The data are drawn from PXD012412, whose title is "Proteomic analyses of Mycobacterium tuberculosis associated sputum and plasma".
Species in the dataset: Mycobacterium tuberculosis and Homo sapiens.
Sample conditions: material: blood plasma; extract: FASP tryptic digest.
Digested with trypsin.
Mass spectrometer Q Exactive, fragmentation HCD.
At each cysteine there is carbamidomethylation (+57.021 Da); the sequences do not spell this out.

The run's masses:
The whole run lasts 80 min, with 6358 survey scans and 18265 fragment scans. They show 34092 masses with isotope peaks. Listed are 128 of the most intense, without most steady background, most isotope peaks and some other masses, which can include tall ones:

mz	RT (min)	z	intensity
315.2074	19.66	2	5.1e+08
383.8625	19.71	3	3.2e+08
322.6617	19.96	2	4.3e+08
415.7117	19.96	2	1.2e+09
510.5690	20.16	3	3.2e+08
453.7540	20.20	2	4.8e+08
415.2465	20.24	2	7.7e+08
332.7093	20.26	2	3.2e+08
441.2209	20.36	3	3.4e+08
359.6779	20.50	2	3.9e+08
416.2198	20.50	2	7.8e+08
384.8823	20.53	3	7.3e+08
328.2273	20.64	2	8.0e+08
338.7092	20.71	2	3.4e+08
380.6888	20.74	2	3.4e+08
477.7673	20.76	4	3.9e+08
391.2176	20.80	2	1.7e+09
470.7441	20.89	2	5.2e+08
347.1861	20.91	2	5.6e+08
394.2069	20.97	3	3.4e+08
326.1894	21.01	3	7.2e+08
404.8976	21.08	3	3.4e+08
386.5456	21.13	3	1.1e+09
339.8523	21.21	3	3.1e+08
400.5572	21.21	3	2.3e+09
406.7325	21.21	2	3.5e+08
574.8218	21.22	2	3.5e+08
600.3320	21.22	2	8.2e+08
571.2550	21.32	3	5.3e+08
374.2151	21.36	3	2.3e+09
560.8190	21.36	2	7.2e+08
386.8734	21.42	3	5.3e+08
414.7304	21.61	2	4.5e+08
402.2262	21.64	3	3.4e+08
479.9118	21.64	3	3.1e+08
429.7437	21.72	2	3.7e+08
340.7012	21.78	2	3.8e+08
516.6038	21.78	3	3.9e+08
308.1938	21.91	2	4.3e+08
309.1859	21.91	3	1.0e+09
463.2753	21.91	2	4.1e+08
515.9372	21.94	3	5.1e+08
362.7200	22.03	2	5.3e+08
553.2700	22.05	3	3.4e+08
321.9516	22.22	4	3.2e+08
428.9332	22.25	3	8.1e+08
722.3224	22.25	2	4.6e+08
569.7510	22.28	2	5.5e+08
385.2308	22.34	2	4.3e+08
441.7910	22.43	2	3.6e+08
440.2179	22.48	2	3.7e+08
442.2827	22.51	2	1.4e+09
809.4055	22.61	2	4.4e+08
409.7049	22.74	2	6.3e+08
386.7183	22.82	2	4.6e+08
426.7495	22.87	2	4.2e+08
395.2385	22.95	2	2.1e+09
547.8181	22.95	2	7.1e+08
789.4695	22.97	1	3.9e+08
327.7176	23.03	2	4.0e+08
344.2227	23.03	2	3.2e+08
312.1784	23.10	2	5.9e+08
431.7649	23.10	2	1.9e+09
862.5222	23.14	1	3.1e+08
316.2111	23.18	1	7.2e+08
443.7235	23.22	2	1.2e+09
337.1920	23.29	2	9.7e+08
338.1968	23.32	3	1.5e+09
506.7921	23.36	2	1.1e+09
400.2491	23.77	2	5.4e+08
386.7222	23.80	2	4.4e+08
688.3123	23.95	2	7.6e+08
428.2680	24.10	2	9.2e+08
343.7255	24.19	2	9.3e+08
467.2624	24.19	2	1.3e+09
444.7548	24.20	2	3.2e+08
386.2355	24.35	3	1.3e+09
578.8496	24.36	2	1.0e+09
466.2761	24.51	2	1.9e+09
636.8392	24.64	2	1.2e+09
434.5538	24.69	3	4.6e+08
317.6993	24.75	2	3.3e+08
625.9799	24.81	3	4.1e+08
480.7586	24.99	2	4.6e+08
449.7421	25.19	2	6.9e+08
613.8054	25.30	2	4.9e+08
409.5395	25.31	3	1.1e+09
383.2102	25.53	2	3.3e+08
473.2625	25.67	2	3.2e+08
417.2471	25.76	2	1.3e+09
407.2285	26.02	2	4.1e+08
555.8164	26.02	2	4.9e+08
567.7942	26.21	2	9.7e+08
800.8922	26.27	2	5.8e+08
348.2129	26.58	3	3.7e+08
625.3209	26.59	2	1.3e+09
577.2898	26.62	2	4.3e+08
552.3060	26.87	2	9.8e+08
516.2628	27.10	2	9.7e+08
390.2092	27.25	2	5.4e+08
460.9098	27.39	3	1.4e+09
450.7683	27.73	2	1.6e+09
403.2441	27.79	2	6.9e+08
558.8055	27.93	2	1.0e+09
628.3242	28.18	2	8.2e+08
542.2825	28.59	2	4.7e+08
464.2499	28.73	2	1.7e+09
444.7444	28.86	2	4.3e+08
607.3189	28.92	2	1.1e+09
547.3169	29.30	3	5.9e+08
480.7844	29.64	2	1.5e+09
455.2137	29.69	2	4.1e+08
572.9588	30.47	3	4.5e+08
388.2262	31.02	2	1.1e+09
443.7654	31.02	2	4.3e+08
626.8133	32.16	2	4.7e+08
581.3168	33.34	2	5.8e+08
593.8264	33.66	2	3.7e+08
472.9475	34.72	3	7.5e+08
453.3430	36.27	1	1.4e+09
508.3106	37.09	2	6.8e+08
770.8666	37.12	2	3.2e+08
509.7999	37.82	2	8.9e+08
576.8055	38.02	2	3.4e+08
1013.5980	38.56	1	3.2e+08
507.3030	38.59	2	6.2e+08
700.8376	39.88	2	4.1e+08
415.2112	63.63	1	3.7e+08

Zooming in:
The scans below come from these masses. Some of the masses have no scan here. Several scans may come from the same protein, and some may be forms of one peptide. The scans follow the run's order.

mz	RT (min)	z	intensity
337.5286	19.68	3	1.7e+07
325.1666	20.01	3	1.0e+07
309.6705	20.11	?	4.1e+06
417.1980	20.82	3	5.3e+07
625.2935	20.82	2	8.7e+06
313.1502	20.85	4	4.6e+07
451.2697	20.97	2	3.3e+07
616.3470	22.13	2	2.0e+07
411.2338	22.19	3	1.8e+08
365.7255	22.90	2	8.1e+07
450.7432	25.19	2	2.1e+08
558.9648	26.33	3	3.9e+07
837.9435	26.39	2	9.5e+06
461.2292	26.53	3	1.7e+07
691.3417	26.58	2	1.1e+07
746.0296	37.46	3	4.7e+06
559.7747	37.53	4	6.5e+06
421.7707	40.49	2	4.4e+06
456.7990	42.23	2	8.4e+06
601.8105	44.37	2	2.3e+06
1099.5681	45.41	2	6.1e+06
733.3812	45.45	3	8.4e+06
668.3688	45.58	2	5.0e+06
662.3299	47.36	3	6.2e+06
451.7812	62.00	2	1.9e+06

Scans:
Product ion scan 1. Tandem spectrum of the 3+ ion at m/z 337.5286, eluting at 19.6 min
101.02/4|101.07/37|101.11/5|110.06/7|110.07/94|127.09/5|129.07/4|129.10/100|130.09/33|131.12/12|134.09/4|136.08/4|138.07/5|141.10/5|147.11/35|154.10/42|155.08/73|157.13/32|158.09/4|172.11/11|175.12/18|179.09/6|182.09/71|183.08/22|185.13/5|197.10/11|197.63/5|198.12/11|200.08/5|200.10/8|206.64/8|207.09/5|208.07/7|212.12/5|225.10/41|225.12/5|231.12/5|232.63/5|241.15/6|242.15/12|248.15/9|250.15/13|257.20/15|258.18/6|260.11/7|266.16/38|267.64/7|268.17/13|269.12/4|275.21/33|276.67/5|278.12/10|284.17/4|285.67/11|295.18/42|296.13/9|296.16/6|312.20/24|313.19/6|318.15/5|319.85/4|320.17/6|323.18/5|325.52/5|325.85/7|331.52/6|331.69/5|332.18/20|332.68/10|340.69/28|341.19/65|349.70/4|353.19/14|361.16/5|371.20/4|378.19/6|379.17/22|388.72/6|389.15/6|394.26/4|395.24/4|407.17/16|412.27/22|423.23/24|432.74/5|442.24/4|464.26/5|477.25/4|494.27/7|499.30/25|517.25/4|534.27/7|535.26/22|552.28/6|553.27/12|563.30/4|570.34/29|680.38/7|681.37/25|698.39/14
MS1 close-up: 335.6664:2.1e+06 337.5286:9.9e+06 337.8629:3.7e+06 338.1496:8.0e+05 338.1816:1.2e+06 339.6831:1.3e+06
Match: QAIQASHKK
Confidence: firm
Protein: Complement component C6 (C6, P13671)
Explained peaks: 101.07 a1; 101.11 imm K; 110.07 imm H; 129.10 y1-H2O; 130.09 y1-NH3; 147.11 y1; 157.13 internal-AI-CO; 172.11 a2; 182.09 b2-H2O; 183.08 b2-NH3; 185.13 internal-AI; 197.10 internal-SH-CO; 198.12 y3-NH3^2+; 200.10 b2; 206.64 y3^2+; 207.09 internal-SH-H2O; 225.10 internal-SH; 241.15 y4-H2O^2+; 242.15 internal-IQ; 250.15 y4^2+; 257.20 y2-H2O; 258.18 y2-NH3; 266.16 internal-HK; 275.21 y2; 276.67 y5-H2O^2+; 285.67 y5^2+; 295.18 b3-H2O; 296.16 b3-NH3; 313.19 b3; 331.52 precursor-H2O^3+; 340.69 y6-H2O^2+; 341.19 y6-NH3^2+; 349.70 y6^2+; 353.19 internal-SHK; 394.26 y3-H2O; 395.24 y3-NH3; 412.27 y3; 423.23 b4-H2O; 432.74 b8^2+; 494.27 b5-H2O; 499.30 y4; 570.34 y5; 680.38 y6-H2O; 681.37 y6-NH3; 698.39 y6

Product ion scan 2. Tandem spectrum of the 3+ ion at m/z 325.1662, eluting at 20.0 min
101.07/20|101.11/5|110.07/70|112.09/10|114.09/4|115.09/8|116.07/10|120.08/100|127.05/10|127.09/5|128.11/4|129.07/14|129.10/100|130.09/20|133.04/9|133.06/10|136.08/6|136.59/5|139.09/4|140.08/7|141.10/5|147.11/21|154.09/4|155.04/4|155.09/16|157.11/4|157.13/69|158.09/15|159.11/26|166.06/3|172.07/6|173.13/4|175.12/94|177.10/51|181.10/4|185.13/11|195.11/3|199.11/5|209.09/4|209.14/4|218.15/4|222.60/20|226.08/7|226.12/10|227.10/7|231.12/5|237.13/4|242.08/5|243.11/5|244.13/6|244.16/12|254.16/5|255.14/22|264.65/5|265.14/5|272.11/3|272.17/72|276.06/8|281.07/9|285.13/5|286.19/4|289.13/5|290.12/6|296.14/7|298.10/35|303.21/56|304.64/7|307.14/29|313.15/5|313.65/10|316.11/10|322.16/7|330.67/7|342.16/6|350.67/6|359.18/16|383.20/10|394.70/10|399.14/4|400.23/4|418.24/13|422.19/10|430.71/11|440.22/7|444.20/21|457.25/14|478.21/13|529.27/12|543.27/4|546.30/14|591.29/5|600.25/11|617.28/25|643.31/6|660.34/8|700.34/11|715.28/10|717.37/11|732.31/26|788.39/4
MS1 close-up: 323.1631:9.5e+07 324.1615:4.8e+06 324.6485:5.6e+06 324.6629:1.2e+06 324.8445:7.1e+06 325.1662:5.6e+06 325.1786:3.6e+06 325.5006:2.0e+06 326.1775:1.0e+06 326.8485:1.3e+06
Match: IKDCGQPR
Confidence: firm
Protein: Complement C1r subcomponent (C1R, P00736)
Explained peaks: 101.07 imm Q; 101.11 imm K; 112.09 imm R-NH3; 133.04 imm C(cam); 136.59 y2^2+; 157.11 y1-H2O; 158.09 y1-NH3; 175.12 y1; 254.16 y2-H2O; 255.14 y2-NH3; 272.17 y2; 383.20 y3-NH3; 400.23 y3; 422.19 y7-NH3^2+; 430.71 y7^2+; 440.22 y4-NH3; 457.25 y4; 600.25 y5-NH3; 617.28 y5; 715.28 y6-NH3; 732.31 y6

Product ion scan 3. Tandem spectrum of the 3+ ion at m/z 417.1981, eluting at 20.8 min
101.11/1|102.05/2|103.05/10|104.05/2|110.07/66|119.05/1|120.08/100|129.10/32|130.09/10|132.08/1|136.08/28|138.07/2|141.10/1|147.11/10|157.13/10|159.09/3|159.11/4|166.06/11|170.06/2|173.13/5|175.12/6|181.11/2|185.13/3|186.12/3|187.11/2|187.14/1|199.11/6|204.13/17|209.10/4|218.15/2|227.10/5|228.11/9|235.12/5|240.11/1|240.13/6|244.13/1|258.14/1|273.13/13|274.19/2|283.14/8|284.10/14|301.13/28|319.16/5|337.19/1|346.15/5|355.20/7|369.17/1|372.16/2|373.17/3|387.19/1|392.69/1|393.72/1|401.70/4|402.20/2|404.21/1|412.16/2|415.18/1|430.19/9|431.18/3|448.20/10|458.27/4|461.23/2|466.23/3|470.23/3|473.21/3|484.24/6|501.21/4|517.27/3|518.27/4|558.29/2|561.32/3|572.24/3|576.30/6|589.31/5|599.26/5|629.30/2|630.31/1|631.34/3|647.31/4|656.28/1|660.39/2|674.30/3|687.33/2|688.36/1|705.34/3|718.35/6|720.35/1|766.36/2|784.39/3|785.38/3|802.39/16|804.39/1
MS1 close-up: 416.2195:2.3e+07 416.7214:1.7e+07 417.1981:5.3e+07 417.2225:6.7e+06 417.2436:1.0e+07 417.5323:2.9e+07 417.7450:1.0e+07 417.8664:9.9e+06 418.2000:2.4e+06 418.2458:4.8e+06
Match: FYHPEKEDGK
Confidence: firm
Protein: Complement C3 (C3, P01024)
Explained peaks: 101.11 imm K; 102.05 imm E; 110.07 imm H; 120.08 imm F; 129.10 y1-H2O; 130.09 y1-NH3; 136.08 imm Y; 147.11 y1; 186.12 y2-H2O; 187.11 y2-NH3; 199.11 internal-PE-CO; 204.13 y2; 227.10 internal-PE; 235.12 internal-HP; 240.13 internal-EK-H2O; 258.14 internal-EK; 273.13 b4^2+; 283.14 a2; 301.13 internal-YH; 319.16 y3; 369.17 internal-EKE-H2O; 373.17 internal-KED; 387.19 internal-EKE; 392.69 b6-H2O^2+; 401.70 b6^2+; 430.19 b3-H2O; 431.18 y4-NH3; 448.20 b3; 461.23 y8-H2O^2+; 470.23 y8^2+; 558.29 y5-H2O; 576.30 y5; 599.26 internal-PEKED; 656.28 b5-H2O; 674.30 b5; 687.33 y6-H2O; 705.34 y6; 784.39 b6-H2O; 785.38 b6-NH3; 802.39 b6

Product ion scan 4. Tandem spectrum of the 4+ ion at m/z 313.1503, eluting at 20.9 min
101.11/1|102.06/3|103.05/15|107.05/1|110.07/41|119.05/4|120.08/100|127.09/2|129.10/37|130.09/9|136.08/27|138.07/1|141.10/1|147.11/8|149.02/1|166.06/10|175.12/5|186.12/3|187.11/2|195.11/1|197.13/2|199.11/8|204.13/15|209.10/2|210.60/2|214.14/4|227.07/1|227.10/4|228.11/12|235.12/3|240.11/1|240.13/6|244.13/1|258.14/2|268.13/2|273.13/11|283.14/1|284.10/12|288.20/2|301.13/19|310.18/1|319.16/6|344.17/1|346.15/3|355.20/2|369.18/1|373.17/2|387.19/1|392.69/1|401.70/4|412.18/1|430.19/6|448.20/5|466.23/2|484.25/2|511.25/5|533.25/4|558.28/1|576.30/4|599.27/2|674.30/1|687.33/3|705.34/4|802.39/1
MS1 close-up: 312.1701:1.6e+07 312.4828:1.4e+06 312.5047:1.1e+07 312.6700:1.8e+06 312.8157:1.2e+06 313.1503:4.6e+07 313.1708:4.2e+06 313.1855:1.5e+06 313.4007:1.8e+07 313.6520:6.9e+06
Same neutral mass as scan 3, in a different charge state and at about the same time. Recurring here: scan 3's b5, b6, b6^2+, y1, y2, y3, y5 and y6.
Match: FYHPEKEDGK
Confidence: firm
Protein: Complement C3 (C3, P01024)
Explained peaks: 101.11 imm K; 102.06 imm E; 110.07 imm H; 120.08 imm F; 129.10 y1-H2O; 130.09 y1-NH3; 136.08 imm Y; 147.11 y1; 186.12 y2-H2O; 187.11 y2-NH3; 199.11 internal-PE-CO; 204.13 y2; 227.10 internal-PE; 235.12 internal-HP; 240.13 internal-EK-H2O; 258.14 internal-EK; 268.13 b6^3+; 273.13 b4^2+; 283.14 a2; 301.13 internal-YH; 319.16 y3; 344.17 y6-H2O^2+; 355.20 internal-PEK; 369.18 internal-EKE-H2O; 387.19 internal-EKE; 392.69 b6-H2O^2+; 401.70 b6^2+; 430.19 b3-H2O; 448.20 b3; 558.28 y5-H2O; 576.30 y5; 599.27 internal-PEKED; 674.30 b5; 687.33 y6-H2O; 705.34 y6; 802.39 b6

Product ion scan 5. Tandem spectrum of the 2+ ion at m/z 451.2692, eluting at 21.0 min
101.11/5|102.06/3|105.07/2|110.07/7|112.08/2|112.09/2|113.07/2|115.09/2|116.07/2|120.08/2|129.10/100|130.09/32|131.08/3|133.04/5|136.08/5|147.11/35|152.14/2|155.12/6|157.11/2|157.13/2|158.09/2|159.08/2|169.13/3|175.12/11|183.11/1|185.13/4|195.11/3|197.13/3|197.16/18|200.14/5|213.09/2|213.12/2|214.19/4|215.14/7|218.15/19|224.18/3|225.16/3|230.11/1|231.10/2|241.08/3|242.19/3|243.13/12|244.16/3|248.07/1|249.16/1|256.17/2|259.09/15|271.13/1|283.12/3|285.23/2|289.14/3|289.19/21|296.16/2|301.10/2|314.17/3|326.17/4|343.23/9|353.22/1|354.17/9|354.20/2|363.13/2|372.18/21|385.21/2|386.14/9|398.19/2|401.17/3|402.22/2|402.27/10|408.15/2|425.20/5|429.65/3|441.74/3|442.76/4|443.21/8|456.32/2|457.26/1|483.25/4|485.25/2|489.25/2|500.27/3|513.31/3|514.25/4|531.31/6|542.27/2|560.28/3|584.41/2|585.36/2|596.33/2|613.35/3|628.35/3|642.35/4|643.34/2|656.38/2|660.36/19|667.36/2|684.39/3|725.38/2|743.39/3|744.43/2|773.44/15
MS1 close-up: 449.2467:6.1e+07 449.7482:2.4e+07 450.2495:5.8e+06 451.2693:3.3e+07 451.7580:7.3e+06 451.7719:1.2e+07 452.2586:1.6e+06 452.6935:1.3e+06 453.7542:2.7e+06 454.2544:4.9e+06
Match: KIEEIAAK
Confidence: firm
Protein: Complement C5 (C5, P01031)
Explained peaks: 101.11 a1; 102.06 imm E; 129.10 y1-H2O; 130.09 y1-NH3; 147.11 y1; 200.14 y2-H2O; 214.19 a2; 218.15 y2; 224.18 b2-H2O; 225.16 b2-NH3; 242.19 b2; 256.17 internal-IAA; 289.19 y3; 296.16 internal-EIA-H2O; 314.17 internal-EIA; 343.23 a3; 353.22 b3-H2O; 354.17 internal-IEE-H2O; 354.20 b3-NH3; 372.18 internal-IEE; 385.21 internal-EIAA; 402.27 y4; 442.76 precursor-NH3^2+; 443.21 internal-EEIA; 483.25 b4-NH3; 500.27 b4; 513.31 y5-H2O; 531.31 y5; 585.36 a5; 596.33 b5-NH3; 613.35 b5; 642.35 y6-H2O; 660.36 y6; 667.36 b6-NH3; 684.39 b6; 773.44 y7

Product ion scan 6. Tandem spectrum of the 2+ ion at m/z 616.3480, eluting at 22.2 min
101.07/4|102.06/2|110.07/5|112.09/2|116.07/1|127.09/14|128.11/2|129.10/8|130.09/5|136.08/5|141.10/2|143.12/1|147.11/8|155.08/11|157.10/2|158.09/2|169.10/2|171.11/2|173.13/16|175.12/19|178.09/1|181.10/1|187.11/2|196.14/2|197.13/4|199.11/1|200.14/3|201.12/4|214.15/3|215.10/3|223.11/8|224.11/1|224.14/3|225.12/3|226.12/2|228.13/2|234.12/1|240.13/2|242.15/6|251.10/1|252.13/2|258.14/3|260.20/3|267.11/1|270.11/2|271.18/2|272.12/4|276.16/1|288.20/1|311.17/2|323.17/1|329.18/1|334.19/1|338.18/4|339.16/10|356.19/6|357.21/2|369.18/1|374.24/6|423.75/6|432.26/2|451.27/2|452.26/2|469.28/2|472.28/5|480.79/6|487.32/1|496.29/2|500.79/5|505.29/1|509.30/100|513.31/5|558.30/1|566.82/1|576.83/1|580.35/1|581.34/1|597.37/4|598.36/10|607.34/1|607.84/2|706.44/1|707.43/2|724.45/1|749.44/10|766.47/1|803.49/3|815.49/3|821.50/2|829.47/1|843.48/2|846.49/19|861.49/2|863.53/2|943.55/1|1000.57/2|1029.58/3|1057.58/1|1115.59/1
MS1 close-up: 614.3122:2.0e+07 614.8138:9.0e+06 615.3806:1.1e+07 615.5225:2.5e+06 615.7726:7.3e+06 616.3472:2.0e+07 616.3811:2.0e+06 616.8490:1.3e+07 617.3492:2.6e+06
Match: VDGPPPRPQLR
Confidence: firm
Protein: Alpha-1B-glycoprotein (A1BG, P04217)
Explained peaks: 101.07 imm Q; 112.09 imm R-NH3; 127.09 internal-GP-CO; 155.08 internal-GP; 158.09 y1-NH3; 175.12 y1; 187.11 a2; 214.15 internal-QL-CO; 215.10 b2; 226.12 internal-PQ; 242.15 internal-QL; 252.13 internal-GPP; 270.11 internal-DGP; 271.18 y2-NH3; 272.12 b3; 288.20 y2; 369.18 b4; 423.75 y7-NH3^2+; 432.26 y7^2+; 472.28 y8-NH3^2+; 480.79 y8^2+; 496.29 y4-NH3; 500.79 y9-NH3^2+; 509.30 y9^2+; 513.31 y4; 558.30 y10-NH3^2+; 566.82 y10^2+; 607.34 precursor-H2O^2+; 607.84 precursor-NH3^2+; 749.44 y6-NH3; 766.47 y6; 846.49 y7-NH3; 863.53 y7; 943.55 y8-NH3; 1000.57 y9-NH3; 1029.58 a10; 1057.58 b10; 1115.59 y10-NH3

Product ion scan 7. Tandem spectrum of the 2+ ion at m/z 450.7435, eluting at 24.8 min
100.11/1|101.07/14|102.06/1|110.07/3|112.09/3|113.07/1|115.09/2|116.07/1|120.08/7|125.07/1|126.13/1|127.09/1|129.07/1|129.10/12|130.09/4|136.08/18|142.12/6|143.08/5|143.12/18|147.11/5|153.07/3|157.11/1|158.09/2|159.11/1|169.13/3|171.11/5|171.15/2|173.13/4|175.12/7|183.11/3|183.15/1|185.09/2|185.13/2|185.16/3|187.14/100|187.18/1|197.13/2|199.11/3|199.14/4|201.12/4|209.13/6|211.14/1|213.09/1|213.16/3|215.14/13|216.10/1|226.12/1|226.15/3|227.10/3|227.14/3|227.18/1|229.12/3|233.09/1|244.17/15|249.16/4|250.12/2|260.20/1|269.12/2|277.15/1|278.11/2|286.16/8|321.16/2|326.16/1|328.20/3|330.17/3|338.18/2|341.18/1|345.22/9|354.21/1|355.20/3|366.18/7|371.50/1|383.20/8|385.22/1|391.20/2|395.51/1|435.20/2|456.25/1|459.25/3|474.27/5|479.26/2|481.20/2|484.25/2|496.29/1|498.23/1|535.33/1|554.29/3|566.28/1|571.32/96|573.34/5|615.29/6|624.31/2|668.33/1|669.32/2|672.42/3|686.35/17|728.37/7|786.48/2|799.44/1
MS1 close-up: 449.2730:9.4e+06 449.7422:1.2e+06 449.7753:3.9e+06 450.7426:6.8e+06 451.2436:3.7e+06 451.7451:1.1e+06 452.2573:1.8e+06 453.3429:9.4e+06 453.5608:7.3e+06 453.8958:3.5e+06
Match: TLDPERLG
Confidence: firm
Protein: Complement C3 (C3, P01024)
Explained peaks: 102.06 imm E; 112.09 imm R-NH3; 171.11 y2-H2O; 185.09 internal-DP-CO; 187.14 a2; 197.13 b2-H2O; 199.11 internal-PE-CO; 201.12 internal-LD-CO; 213.09 internal-DP; 215.14 b2; 227.10 internal-PE; 229.12 internal-LD; 277.15 y5-H2O^2+; 286.16 y5^2+; 328.20 y3-NH3; 330.17 b3; 345.22 y3; 383.20 internal-PER; 456.25 y4-H2O; 474.27 y4; 496.29 internal-PERL; 498.23 internal-DPER; 554.29 y5-NH3; 571.32 y5; 668.33 y6-H2O; 669.32 y6-NH3; 686.35 y6; 799.44 y7

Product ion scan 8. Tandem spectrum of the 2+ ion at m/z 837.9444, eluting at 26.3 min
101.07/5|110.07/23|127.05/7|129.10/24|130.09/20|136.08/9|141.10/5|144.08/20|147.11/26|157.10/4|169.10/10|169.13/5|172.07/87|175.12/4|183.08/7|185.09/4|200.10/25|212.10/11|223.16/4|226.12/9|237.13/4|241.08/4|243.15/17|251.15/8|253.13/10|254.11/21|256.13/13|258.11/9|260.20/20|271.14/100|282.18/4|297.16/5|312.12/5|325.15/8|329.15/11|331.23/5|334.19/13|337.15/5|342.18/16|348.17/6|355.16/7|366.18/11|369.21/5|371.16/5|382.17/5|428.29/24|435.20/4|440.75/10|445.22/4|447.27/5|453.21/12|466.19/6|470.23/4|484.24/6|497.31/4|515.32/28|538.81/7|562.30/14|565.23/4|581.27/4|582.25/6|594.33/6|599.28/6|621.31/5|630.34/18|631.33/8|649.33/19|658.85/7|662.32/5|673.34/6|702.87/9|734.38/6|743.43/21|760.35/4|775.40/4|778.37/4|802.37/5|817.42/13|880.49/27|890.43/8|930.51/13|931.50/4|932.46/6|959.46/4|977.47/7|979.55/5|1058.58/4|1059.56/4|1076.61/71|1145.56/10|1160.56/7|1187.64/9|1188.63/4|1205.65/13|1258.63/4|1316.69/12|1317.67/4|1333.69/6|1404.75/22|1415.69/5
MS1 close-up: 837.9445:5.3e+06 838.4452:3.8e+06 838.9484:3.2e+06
Match: NGVAQEPVHLDSPAIK
Confidence: firm
Protein: Alpha-1B-glycoprotein (A1BG, P04217)
Explained peaks: 101.07 imm Q; 110.07 imm H; 129.10 y1-H2O; 130.09 y1-NH3; 141.10 internal-PA-CO; 144.08 a2; 147.11 y1; 157.10 internal-GV; 169.10 internal-PA; 172.07 b2; 185.09 internal-SP; 200.10 internal-AQ; 223.16 internal-HL-CO; 237.13 internal-VH; 243.15 a3; 251.15 internal-HL; 253.13 b3-H2O; 254.11 b3-NH3; 256.13 internal-SPA; 258.11 internal-QE; 260.20 y2; 271.14 b3; 282.18 internal-PAI; 325.15 b4-NH3; 329.15 internal-AQE; 331.23 y3; 334.19 internal-PVH; 337.15 internal-QEP-H2O; 342.18 b4; 355.16 internal-QEP; 366.18 internal-HLD; 369.21 internal-SPAI; 371.16 internal-DSPA; 428.29 y4; 440.75 y8^2+; 447.27 internal-PVHL; 453.21 b5-NH3; 470.23 b5; 497.31 y5-H2O; 515.32 y5; 538.81 y10^2+; 562.30 internal-PVHLD; 581.27 b6-H2O; 582.25 b6-NH3; 594.33 y11-H2O^2+; 599.28 b6; 630.34 y6; 649.33 internal-PVHLDS; 658.85 y12-NH3^2+; 702.87 y13^2+; 743.43 y7; 778.37 b8-NH3; 880.49 y8; 932.46 b9; 979.55 y9; 1076.61 y10; 1160.56 b11; 1187.64 y11-H2O; 1188.63 y11-NH3; 1205.65 y11; 1316.69 y12-NH3; 1404.75 y13; 1415.69 b14

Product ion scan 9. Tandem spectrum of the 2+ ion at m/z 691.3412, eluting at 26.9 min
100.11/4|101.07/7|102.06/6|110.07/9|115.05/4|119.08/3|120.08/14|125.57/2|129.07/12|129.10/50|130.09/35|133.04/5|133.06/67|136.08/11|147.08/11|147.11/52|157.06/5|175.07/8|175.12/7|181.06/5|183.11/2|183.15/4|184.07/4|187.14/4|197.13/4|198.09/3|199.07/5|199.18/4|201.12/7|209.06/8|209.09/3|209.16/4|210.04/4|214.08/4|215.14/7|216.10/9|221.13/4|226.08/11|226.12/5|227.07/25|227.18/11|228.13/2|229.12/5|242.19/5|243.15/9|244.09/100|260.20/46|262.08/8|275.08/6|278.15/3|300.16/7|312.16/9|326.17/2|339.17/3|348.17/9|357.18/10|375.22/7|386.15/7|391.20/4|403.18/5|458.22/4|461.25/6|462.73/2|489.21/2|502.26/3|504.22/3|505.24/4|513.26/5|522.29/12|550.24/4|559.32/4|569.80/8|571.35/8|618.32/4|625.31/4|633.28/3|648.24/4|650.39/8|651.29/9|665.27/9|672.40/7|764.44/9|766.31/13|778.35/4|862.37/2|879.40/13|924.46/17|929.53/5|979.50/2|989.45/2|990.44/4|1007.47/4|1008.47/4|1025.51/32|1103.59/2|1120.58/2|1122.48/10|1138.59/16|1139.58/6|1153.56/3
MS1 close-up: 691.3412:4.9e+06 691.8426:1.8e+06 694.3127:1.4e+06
Match: DQLTCNKFDLK
Confidence: firm
Protein: Complement C3 (C3, P01024)
Explained peaks: 101.07 imm Q; 120.08 imm F; 129.10 y1-H2O; 130.09 y1-NH3; 133.04 imm C(cam); 147.11 y1; 187.14 internal-LT-CO; 197.13 internal-LT-H2O; 201.12 internal-DL-CO; 215.14 internal-LT; 216.10 a2; 226.08 b2-H2O; 227.07 b2-NH3; 229.12 internal-DL; 242.19 y2-H2O; 243.15 internal-NK; 244.09 b2; 260.20 y2; 262.08 internal-TC; 275.08 internal-CN; 339.17 b3-H2O; 357.18 b3; 375.22 y3; 391.20 internal-KFD; 403.18 internal-CNK; 458.22 b4; 462.73 y7^2+; 489.21 internal-LTCN; 504.22 internal-TCNK; 505.24 internal-NKFD; 513.26 y8^2+; 522.29 y4; 569.80 y9^2+; 625.31 y10-NH3^2+; 650.39 y5; 764.44 y6; 924.46 y7; 989.45 b8-H2O; 990.44 b8-NH3; 1007.47 b8; 1008.47 y8-NH3; 1025.51 y8; 1120.58 y9-H2O; 1122.48 b9; 1138.59 y9

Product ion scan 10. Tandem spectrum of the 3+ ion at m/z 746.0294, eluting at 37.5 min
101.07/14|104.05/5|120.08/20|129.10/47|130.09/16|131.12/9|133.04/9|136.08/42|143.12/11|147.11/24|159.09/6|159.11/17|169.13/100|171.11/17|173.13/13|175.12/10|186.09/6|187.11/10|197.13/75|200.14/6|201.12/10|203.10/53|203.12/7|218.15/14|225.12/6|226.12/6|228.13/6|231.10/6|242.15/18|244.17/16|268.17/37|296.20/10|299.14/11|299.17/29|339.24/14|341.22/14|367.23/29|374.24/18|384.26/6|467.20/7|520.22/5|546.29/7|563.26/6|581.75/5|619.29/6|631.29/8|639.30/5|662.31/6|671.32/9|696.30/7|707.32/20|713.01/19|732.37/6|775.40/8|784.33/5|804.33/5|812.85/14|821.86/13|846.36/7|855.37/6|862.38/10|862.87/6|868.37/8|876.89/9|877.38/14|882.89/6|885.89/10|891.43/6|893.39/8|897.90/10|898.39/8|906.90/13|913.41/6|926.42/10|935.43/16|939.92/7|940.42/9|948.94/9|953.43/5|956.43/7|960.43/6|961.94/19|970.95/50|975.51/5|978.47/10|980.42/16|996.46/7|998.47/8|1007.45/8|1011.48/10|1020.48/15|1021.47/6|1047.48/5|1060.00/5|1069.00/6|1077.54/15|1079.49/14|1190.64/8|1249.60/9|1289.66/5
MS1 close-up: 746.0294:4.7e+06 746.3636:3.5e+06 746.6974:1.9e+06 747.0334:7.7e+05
Match: VPVAVQGEDTVQSLTQGDGVAK, carrying a calcium ion in place of two protons (+37.947 Da) at an undetermined site
Confidence: good
Protein: Complement C3 (C3, P01024)
Explained peaks: 101.07 imm Q; 129.10 y1-H2O; 130.09 y1-NH3; 147.11 y1; 159.11 y3^2+; 169.13 a2; 197.13 b2; 200.14 y2-H2O; 201.12 y2-NH3; 218.15 y2; 228.13 internal-GVA; 268.17 internal-PVA; 296.20 b3; 299.17 internal-AVQ; 339.24 a4; 367.23 b4; 374.24 y4; 546.29 y6; 713.01 y21^3+; 775.40 y8; 821.86 y16^2+; 876.89 y17-H2O^2+; 877.38 y17-NH3^2+; 885.89 y17^2+; 926.42 y18-H2O^2+; 935.43 y18^2+; 961.94 y19-H2O^2+; 970.95 y19^2+; 975.51 y10; 1011.48 y20-H2O^2+; 1020.48 y20^2+; 1060.00 y21-H2O^2+; 1069.00 y21^2+

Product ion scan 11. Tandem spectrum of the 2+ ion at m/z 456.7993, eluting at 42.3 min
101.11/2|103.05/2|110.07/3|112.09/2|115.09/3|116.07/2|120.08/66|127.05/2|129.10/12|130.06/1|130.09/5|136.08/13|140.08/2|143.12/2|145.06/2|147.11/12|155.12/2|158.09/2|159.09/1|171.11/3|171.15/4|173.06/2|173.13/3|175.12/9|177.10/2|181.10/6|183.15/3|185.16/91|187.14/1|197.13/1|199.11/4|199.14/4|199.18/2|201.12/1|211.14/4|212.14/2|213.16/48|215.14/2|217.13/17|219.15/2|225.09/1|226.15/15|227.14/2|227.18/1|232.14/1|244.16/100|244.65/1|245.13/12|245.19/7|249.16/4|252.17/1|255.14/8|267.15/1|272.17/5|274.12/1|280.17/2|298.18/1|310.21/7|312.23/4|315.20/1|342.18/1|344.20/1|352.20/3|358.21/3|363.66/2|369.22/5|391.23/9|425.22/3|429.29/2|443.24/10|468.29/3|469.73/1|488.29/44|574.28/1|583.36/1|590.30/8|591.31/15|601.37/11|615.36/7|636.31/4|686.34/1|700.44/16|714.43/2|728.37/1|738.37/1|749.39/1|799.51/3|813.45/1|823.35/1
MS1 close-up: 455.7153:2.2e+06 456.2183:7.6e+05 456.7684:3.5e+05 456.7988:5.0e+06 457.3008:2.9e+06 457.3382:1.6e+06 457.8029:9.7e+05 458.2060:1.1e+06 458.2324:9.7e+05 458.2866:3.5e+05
Match: LVVLPFPK
Confidence: firm
Protein: Fetuin-B (FETUB, Q9UGM5)
Explained peaks: 101.11 imm K; 120.08 imm F; 129.10 y1-H2O; 130.09 y1-NH3; 147.11 y1; 171.15 internal-VV-CO; 183.15 internal-LP-CO; 185.16 a2; 199.14 internal-VV; 211.14 internal-LP; 213.16 b2; 217.13 internal-PF-CO; 226.15 y2-H2O; 227.14 y2-NH3; 244.16 y2; 244.65 y4^2+; 245.13 internal-PF; 310.21 internal-VLP; 312.23 b3; 342.18 internal-PFP; 358.21 internal-LPF; 391.23 y3; 488.29 y4; 601.37 y5; 700.44 y6; 799.51 y7

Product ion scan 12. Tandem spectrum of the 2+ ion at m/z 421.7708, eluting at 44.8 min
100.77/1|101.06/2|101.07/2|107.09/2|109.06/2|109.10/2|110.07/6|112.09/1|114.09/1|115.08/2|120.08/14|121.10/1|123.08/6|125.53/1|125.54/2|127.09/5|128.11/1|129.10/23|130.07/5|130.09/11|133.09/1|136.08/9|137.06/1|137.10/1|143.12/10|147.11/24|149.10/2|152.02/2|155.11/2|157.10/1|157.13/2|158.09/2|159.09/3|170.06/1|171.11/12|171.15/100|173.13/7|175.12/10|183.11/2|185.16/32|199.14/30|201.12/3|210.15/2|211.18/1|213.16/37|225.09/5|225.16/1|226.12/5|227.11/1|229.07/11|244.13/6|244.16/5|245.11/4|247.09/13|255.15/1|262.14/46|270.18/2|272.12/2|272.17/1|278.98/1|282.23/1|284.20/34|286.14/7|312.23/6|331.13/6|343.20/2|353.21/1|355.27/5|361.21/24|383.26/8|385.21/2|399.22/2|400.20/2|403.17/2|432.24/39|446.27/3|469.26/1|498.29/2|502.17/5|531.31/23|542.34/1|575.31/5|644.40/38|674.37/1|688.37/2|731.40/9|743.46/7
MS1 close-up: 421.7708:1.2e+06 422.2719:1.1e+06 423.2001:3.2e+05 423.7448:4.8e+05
Match: VVLVAVDK
Confidence: firm
Protein: Complement C3 (C3, P01024)
Explained peaks: 129.10 y1-H2O; 130.09 y1-NH3; 143.12 internal-VA-CO; 147.11 y1; 171.11 internal-VA; 171.15 a2; 185.16 internal-VL-CO; 199.14 b2; 213.16 internal-VL; 244.13 y2-H2O; 245.11 y2-NH3; 262.14 y2; 270.18 internal-VAV; 284.20 internal-LVA; 286.14 internal-AVD; 312.23 b3; 343.20 y3-H2O; 361.21 y3; 383.26 internal-VLVA; 385.21 internal-VAVD; 432.24 y4; 531.31 y5; 644.40 y6

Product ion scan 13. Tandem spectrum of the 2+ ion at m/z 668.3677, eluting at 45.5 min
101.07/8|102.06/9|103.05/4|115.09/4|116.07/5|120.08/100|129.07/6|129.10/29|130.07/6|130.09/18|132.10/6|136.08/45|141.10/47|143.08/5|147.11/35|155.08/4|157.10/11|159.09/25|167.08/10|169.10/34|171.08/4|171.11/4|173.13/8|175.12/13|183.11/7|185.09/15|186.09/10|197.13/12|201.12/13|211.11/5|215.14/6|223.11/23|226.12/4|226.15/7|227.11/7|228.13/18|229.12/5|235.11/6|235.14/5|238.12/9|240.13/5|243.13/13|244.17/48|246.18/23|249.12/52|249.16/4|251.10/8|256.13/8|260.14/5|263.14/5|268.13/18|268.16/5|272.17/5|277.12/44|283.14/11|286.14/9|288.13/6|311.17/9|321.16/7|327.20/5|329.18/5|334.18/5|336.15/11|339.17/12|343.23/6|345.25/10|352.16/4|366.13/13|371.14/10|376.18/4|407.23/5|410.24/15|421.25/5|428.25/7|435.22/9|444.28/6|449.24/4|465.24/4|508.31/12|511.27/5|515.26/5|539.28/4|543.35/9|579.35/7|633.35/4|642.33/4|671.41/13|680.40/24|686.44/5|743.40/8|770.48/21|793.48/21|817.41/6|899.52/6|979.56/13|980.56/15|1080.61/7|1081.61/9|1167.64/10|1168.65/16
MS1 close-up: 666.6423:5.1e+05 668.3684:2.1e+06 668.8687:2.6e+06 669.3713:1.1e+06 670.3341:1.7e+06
Match: APSTWLTAYVVK
Confidence: firm
Protein: Complement C3 (C3, P01024)
Explained peaks: 129.10 y1-H2O; 130.09 y1-NH3; 136.08 imm Y; 141.10 a2; 147.11 y1; 159.09 imm W; 169.10 b2; 228.13 a3; 238.12 b3-H2O; 246.18 y2; 256.13 b3; 268.13 internal-PST-H2O; 286.14 internal-PST; 334.18 internal-AYV; 336.15 internal-TAY; 339.17 b4-H2O; 345.25 y3; 435.22 internal-TAYV; 508.31 y4; 579.35 y5; 680.40 y6; 793.48 y7; 979.56 y8; 980.56 y8 isotope; 1080.61 y9; 1081.61 y9 isotope; 1167.64 y10

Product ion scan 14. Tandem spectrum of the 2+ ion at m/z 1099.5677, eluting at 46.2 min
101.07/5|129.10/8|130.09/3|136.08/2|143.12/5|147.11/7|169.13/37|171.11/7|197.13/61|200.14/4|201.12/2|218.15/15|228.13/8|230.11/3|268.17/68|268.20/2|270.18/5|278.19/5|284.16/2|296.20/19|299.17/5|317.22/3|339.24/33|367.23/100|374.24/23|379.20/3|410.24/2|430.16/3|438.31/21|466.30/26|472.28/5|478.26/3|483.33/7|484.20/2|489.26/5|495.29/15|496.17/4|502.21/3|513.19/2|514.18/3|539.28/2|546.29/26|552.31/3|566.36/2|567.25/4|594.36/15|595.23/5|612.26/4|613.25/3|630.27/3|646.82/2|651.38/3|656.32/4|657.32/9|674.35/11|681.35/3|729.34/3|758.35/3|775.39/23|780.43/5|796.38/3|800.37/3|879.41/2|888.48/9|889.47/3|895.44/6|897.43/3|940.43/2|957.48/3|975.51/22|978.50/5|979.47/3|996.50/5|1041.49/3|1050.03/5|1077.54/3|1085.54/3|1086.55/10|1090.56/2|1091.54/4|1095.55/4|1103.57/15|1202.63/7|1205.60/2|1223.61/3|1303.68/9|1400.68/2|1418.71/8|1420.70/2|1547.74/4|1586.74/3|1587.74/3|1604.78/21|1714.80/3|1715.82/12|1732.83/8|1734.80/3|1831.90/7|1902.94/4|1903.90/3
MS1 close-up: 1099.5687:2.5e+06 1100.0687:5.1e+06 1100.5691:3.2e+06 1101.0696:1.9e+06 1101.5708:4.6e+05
Against scan 10, the neutral mass is about 37.95 Da lighter. Shared peaks include that scan's b3, b4, y1, y2, y4, y6, y8 and y10. Shifted by that mass, divided by the ion's charge: scan 10's y21^2+ to 1050.03.
Match: VPVAVQGEDTVQSLTQGDGVAK
Confidence: firm
Protein: Complement C3 (C3, P01024)
Explained peaks: 101.07 imm Q; 129.10 y1-H2O; 130.09 y1-NH3; 143.12 internal-VA-CO; 147.11 y1; 169.13 a2; 171.11 internal-VA; 197.13 b2; 200.14 y2-H2O; 201.12 y2-NH3; 218.15 y2; 228.13 internal-VQ; 230.11 internal-TQ; 268.17 internal-PVA; 270.18 internal-VAV; 278.19 b3-H2O; 296.20 b3; 299.17 internal-AVQ; 317.22 y3; 339.24 a4; 367.23 b4; 374.24 y4; 430.16 internal-QGED; 438.31 a5; 466.30 b5; 489.26 y5; 495.29 internal-PVAVQ; 546.29 y6; 552.31 internal-PVAVQG; 566.36 a6; 594.36 b6; 651.38 b7; 657.32 y7-NH3; 674.35 y7; 775.39 y8; 780.43 b8; 888.48 y9; 895.44 b9; 975.51 y10; 978.50 b10-H2O; 979.47 b10-NH3; 996.50 b10; 1050.03 y21^2+; 1086.55 y11-NH3; 1090.56 precursor-H2O^2+; 1103.57 y11; 1202.63 y12; 1223.61 b12; 1303.68 y13; 1418.71 y14; 1547.74 y15; 1587.74 y16-NH3; 1604.78 y16; 1715.82 y17-NH3; 1732.83 y17; 1831.90 y18; 1902.94 y19

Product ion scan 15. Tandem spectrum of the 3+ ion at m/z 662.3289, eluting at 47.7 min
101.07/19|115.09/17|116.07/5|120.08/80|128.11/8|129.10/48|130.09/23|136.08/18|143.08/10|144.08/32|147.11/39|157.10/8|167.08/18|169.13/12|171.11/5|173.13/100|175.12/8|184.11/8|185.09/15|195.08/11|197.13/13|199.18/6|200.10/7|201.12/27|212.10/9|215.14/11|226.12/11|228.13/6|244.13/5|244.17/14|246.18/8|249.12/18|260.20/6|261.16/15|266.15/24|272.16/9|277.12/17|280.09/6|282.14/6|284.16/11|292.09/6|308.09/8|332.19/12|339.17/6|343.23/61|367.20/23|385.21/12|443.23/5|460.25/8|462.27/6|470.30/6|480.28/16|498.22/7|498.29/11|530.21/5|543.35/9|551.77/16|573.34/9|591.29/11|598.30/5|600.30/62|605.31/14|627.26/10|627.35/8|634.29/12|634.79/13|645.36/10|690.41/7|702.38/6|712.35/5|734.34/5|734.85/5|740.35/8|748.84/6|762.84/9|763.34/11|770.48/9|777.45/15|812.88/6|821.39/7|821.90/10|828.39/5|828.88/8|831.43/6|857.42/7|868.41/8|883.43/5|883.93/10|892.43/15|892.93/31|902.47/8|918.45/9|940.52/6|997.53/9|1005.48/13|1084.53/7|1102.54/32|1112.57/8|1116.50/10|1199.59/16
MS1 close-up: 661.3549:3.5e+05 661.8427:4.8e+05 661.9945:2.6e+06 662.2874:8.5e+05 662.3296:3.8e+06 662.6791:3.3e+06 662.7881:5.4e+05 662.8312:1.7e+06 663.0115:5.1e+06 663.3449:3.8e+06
Match: no reliable match
A peptide near this m/z would explain some peaks: AAPSVTLFPPSSEELQANK, charge 3, m/z 662.68; its peaks: 143.08 b2; 147.11 y1; 261.16 y2; 332.19 y3; 460.25 y4; 573.34 y5; 702.38 y6; 831.43 y7; 918.45 y8; 1005.48 y9; 1102.54 y10; 1199.59 y11

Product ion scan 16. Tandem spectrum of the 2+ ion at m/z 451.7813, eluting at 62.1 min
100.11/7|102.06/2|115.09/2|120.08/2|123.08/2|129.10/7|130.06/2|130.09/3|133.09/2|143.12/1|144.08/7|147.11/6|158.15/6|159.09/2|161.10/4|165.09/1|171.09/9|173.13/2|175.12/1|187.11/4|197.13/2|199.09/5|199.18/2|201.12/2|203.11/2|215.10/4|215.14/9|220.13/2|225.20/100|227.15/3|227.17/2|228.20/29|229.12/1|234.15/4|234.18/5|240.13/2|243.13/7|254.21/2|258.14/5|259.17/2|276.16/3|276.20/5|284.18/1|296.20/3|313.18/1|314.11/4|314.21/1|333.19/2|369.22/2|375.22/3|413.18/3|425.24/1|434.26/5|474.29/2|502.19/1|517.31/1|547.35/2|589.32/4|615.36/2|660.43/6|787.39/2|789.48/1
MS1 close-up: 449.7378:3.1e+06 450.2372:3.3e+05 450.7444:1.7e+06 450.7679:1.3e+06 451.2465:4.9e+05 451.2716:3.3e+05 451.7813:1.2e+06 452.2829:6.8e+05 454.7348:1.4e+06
Match: LELLSLSK
Confidence: good
Protein: Carboxypeptidase N subunit 2 (CPN2, P22792) (or a close relative)
Explained peaks: 102.06 imm E; 129.10 y1-H2O; 130.09 y1-NH3; 147.11 y1; 215.14 a2; 234.15 y2; 243.13 b2; 434.26 y4; 547.35 y5; 660.43 y6; 789.48 y7

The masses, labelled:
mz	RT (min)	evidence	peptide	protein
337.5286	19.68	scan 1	QAIQASHKK	C6
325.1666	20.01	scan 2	IKDCGQPR	C1R
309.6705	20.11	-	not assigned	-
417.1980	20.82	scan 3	FYHPEKEDGK	C3
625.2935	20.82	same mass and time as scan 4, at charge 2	FYHPEKEDGK	C3
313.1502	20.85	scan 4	FYHPEKEDGK	C3
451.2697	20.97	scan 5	KIEEIAAK	C5
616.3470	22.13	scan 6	VDGPPPRPQLR	A1BG
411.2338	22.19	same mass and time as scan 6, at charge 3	VDGPPPRPQLR	A1BG
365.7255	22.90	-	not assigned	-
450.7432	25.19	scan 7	TLDPERLG	C3
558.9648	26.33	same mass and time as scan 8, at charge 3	NGVAQEPVHLDSPAIK	A1BG
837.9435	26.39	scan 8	NGVAQEPVHLDSPAIK	A1BG
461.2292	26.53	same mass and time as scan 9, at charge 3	DQLTCNKFDLK	C3
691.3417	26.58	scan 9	DQLTCNKFDLK	C3
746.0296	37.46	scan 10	VPVAVQGEDTVQSLTQGDGVAK, carrying a calcium ion in place of two protons (+37.947 Da) at an undetermined site	C3
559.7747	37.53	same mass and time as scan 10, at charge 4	VPVAVQGEDTVQSLTQGDGVAK with a calcium ion in place of two protons (+37.947 Da); the site is not settled	C3
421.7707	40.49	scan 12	VVLVAVDK	C3
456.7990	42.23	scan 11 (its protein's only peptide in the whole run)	LVVLPFPK	FETUB (rests on one peptide)
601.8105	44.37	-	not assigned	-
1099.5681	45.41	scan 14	VPVAVQGEDTVQSLTQGDGVAK	C3
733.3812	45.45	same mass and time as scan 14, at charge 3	VPVAVQGEDTVQSLTQGDGVAK	C3
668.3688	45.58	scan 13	APSTWLTAYVVK	C3
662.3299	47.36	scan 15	not assigned	-
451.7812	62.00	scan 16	LELLSLSK	CPN2 (or a close relative)

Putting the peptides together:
- Scans 3, 4, 7, 9, 10, 12, 13 and 14: 6 peptides of Complement C3 (C3, P01024). These scans cover residues 387-408, 593-600, 946-953, 1073-1084, 1354-1364 and 1492-1501 of its 1663 residues.
- Scans 6 and 8: 2 peptides of Alpha-1B-glycoprotein (A1BG, P04217). These scans cover residues 63-78 and 396-406 of its 495 residues.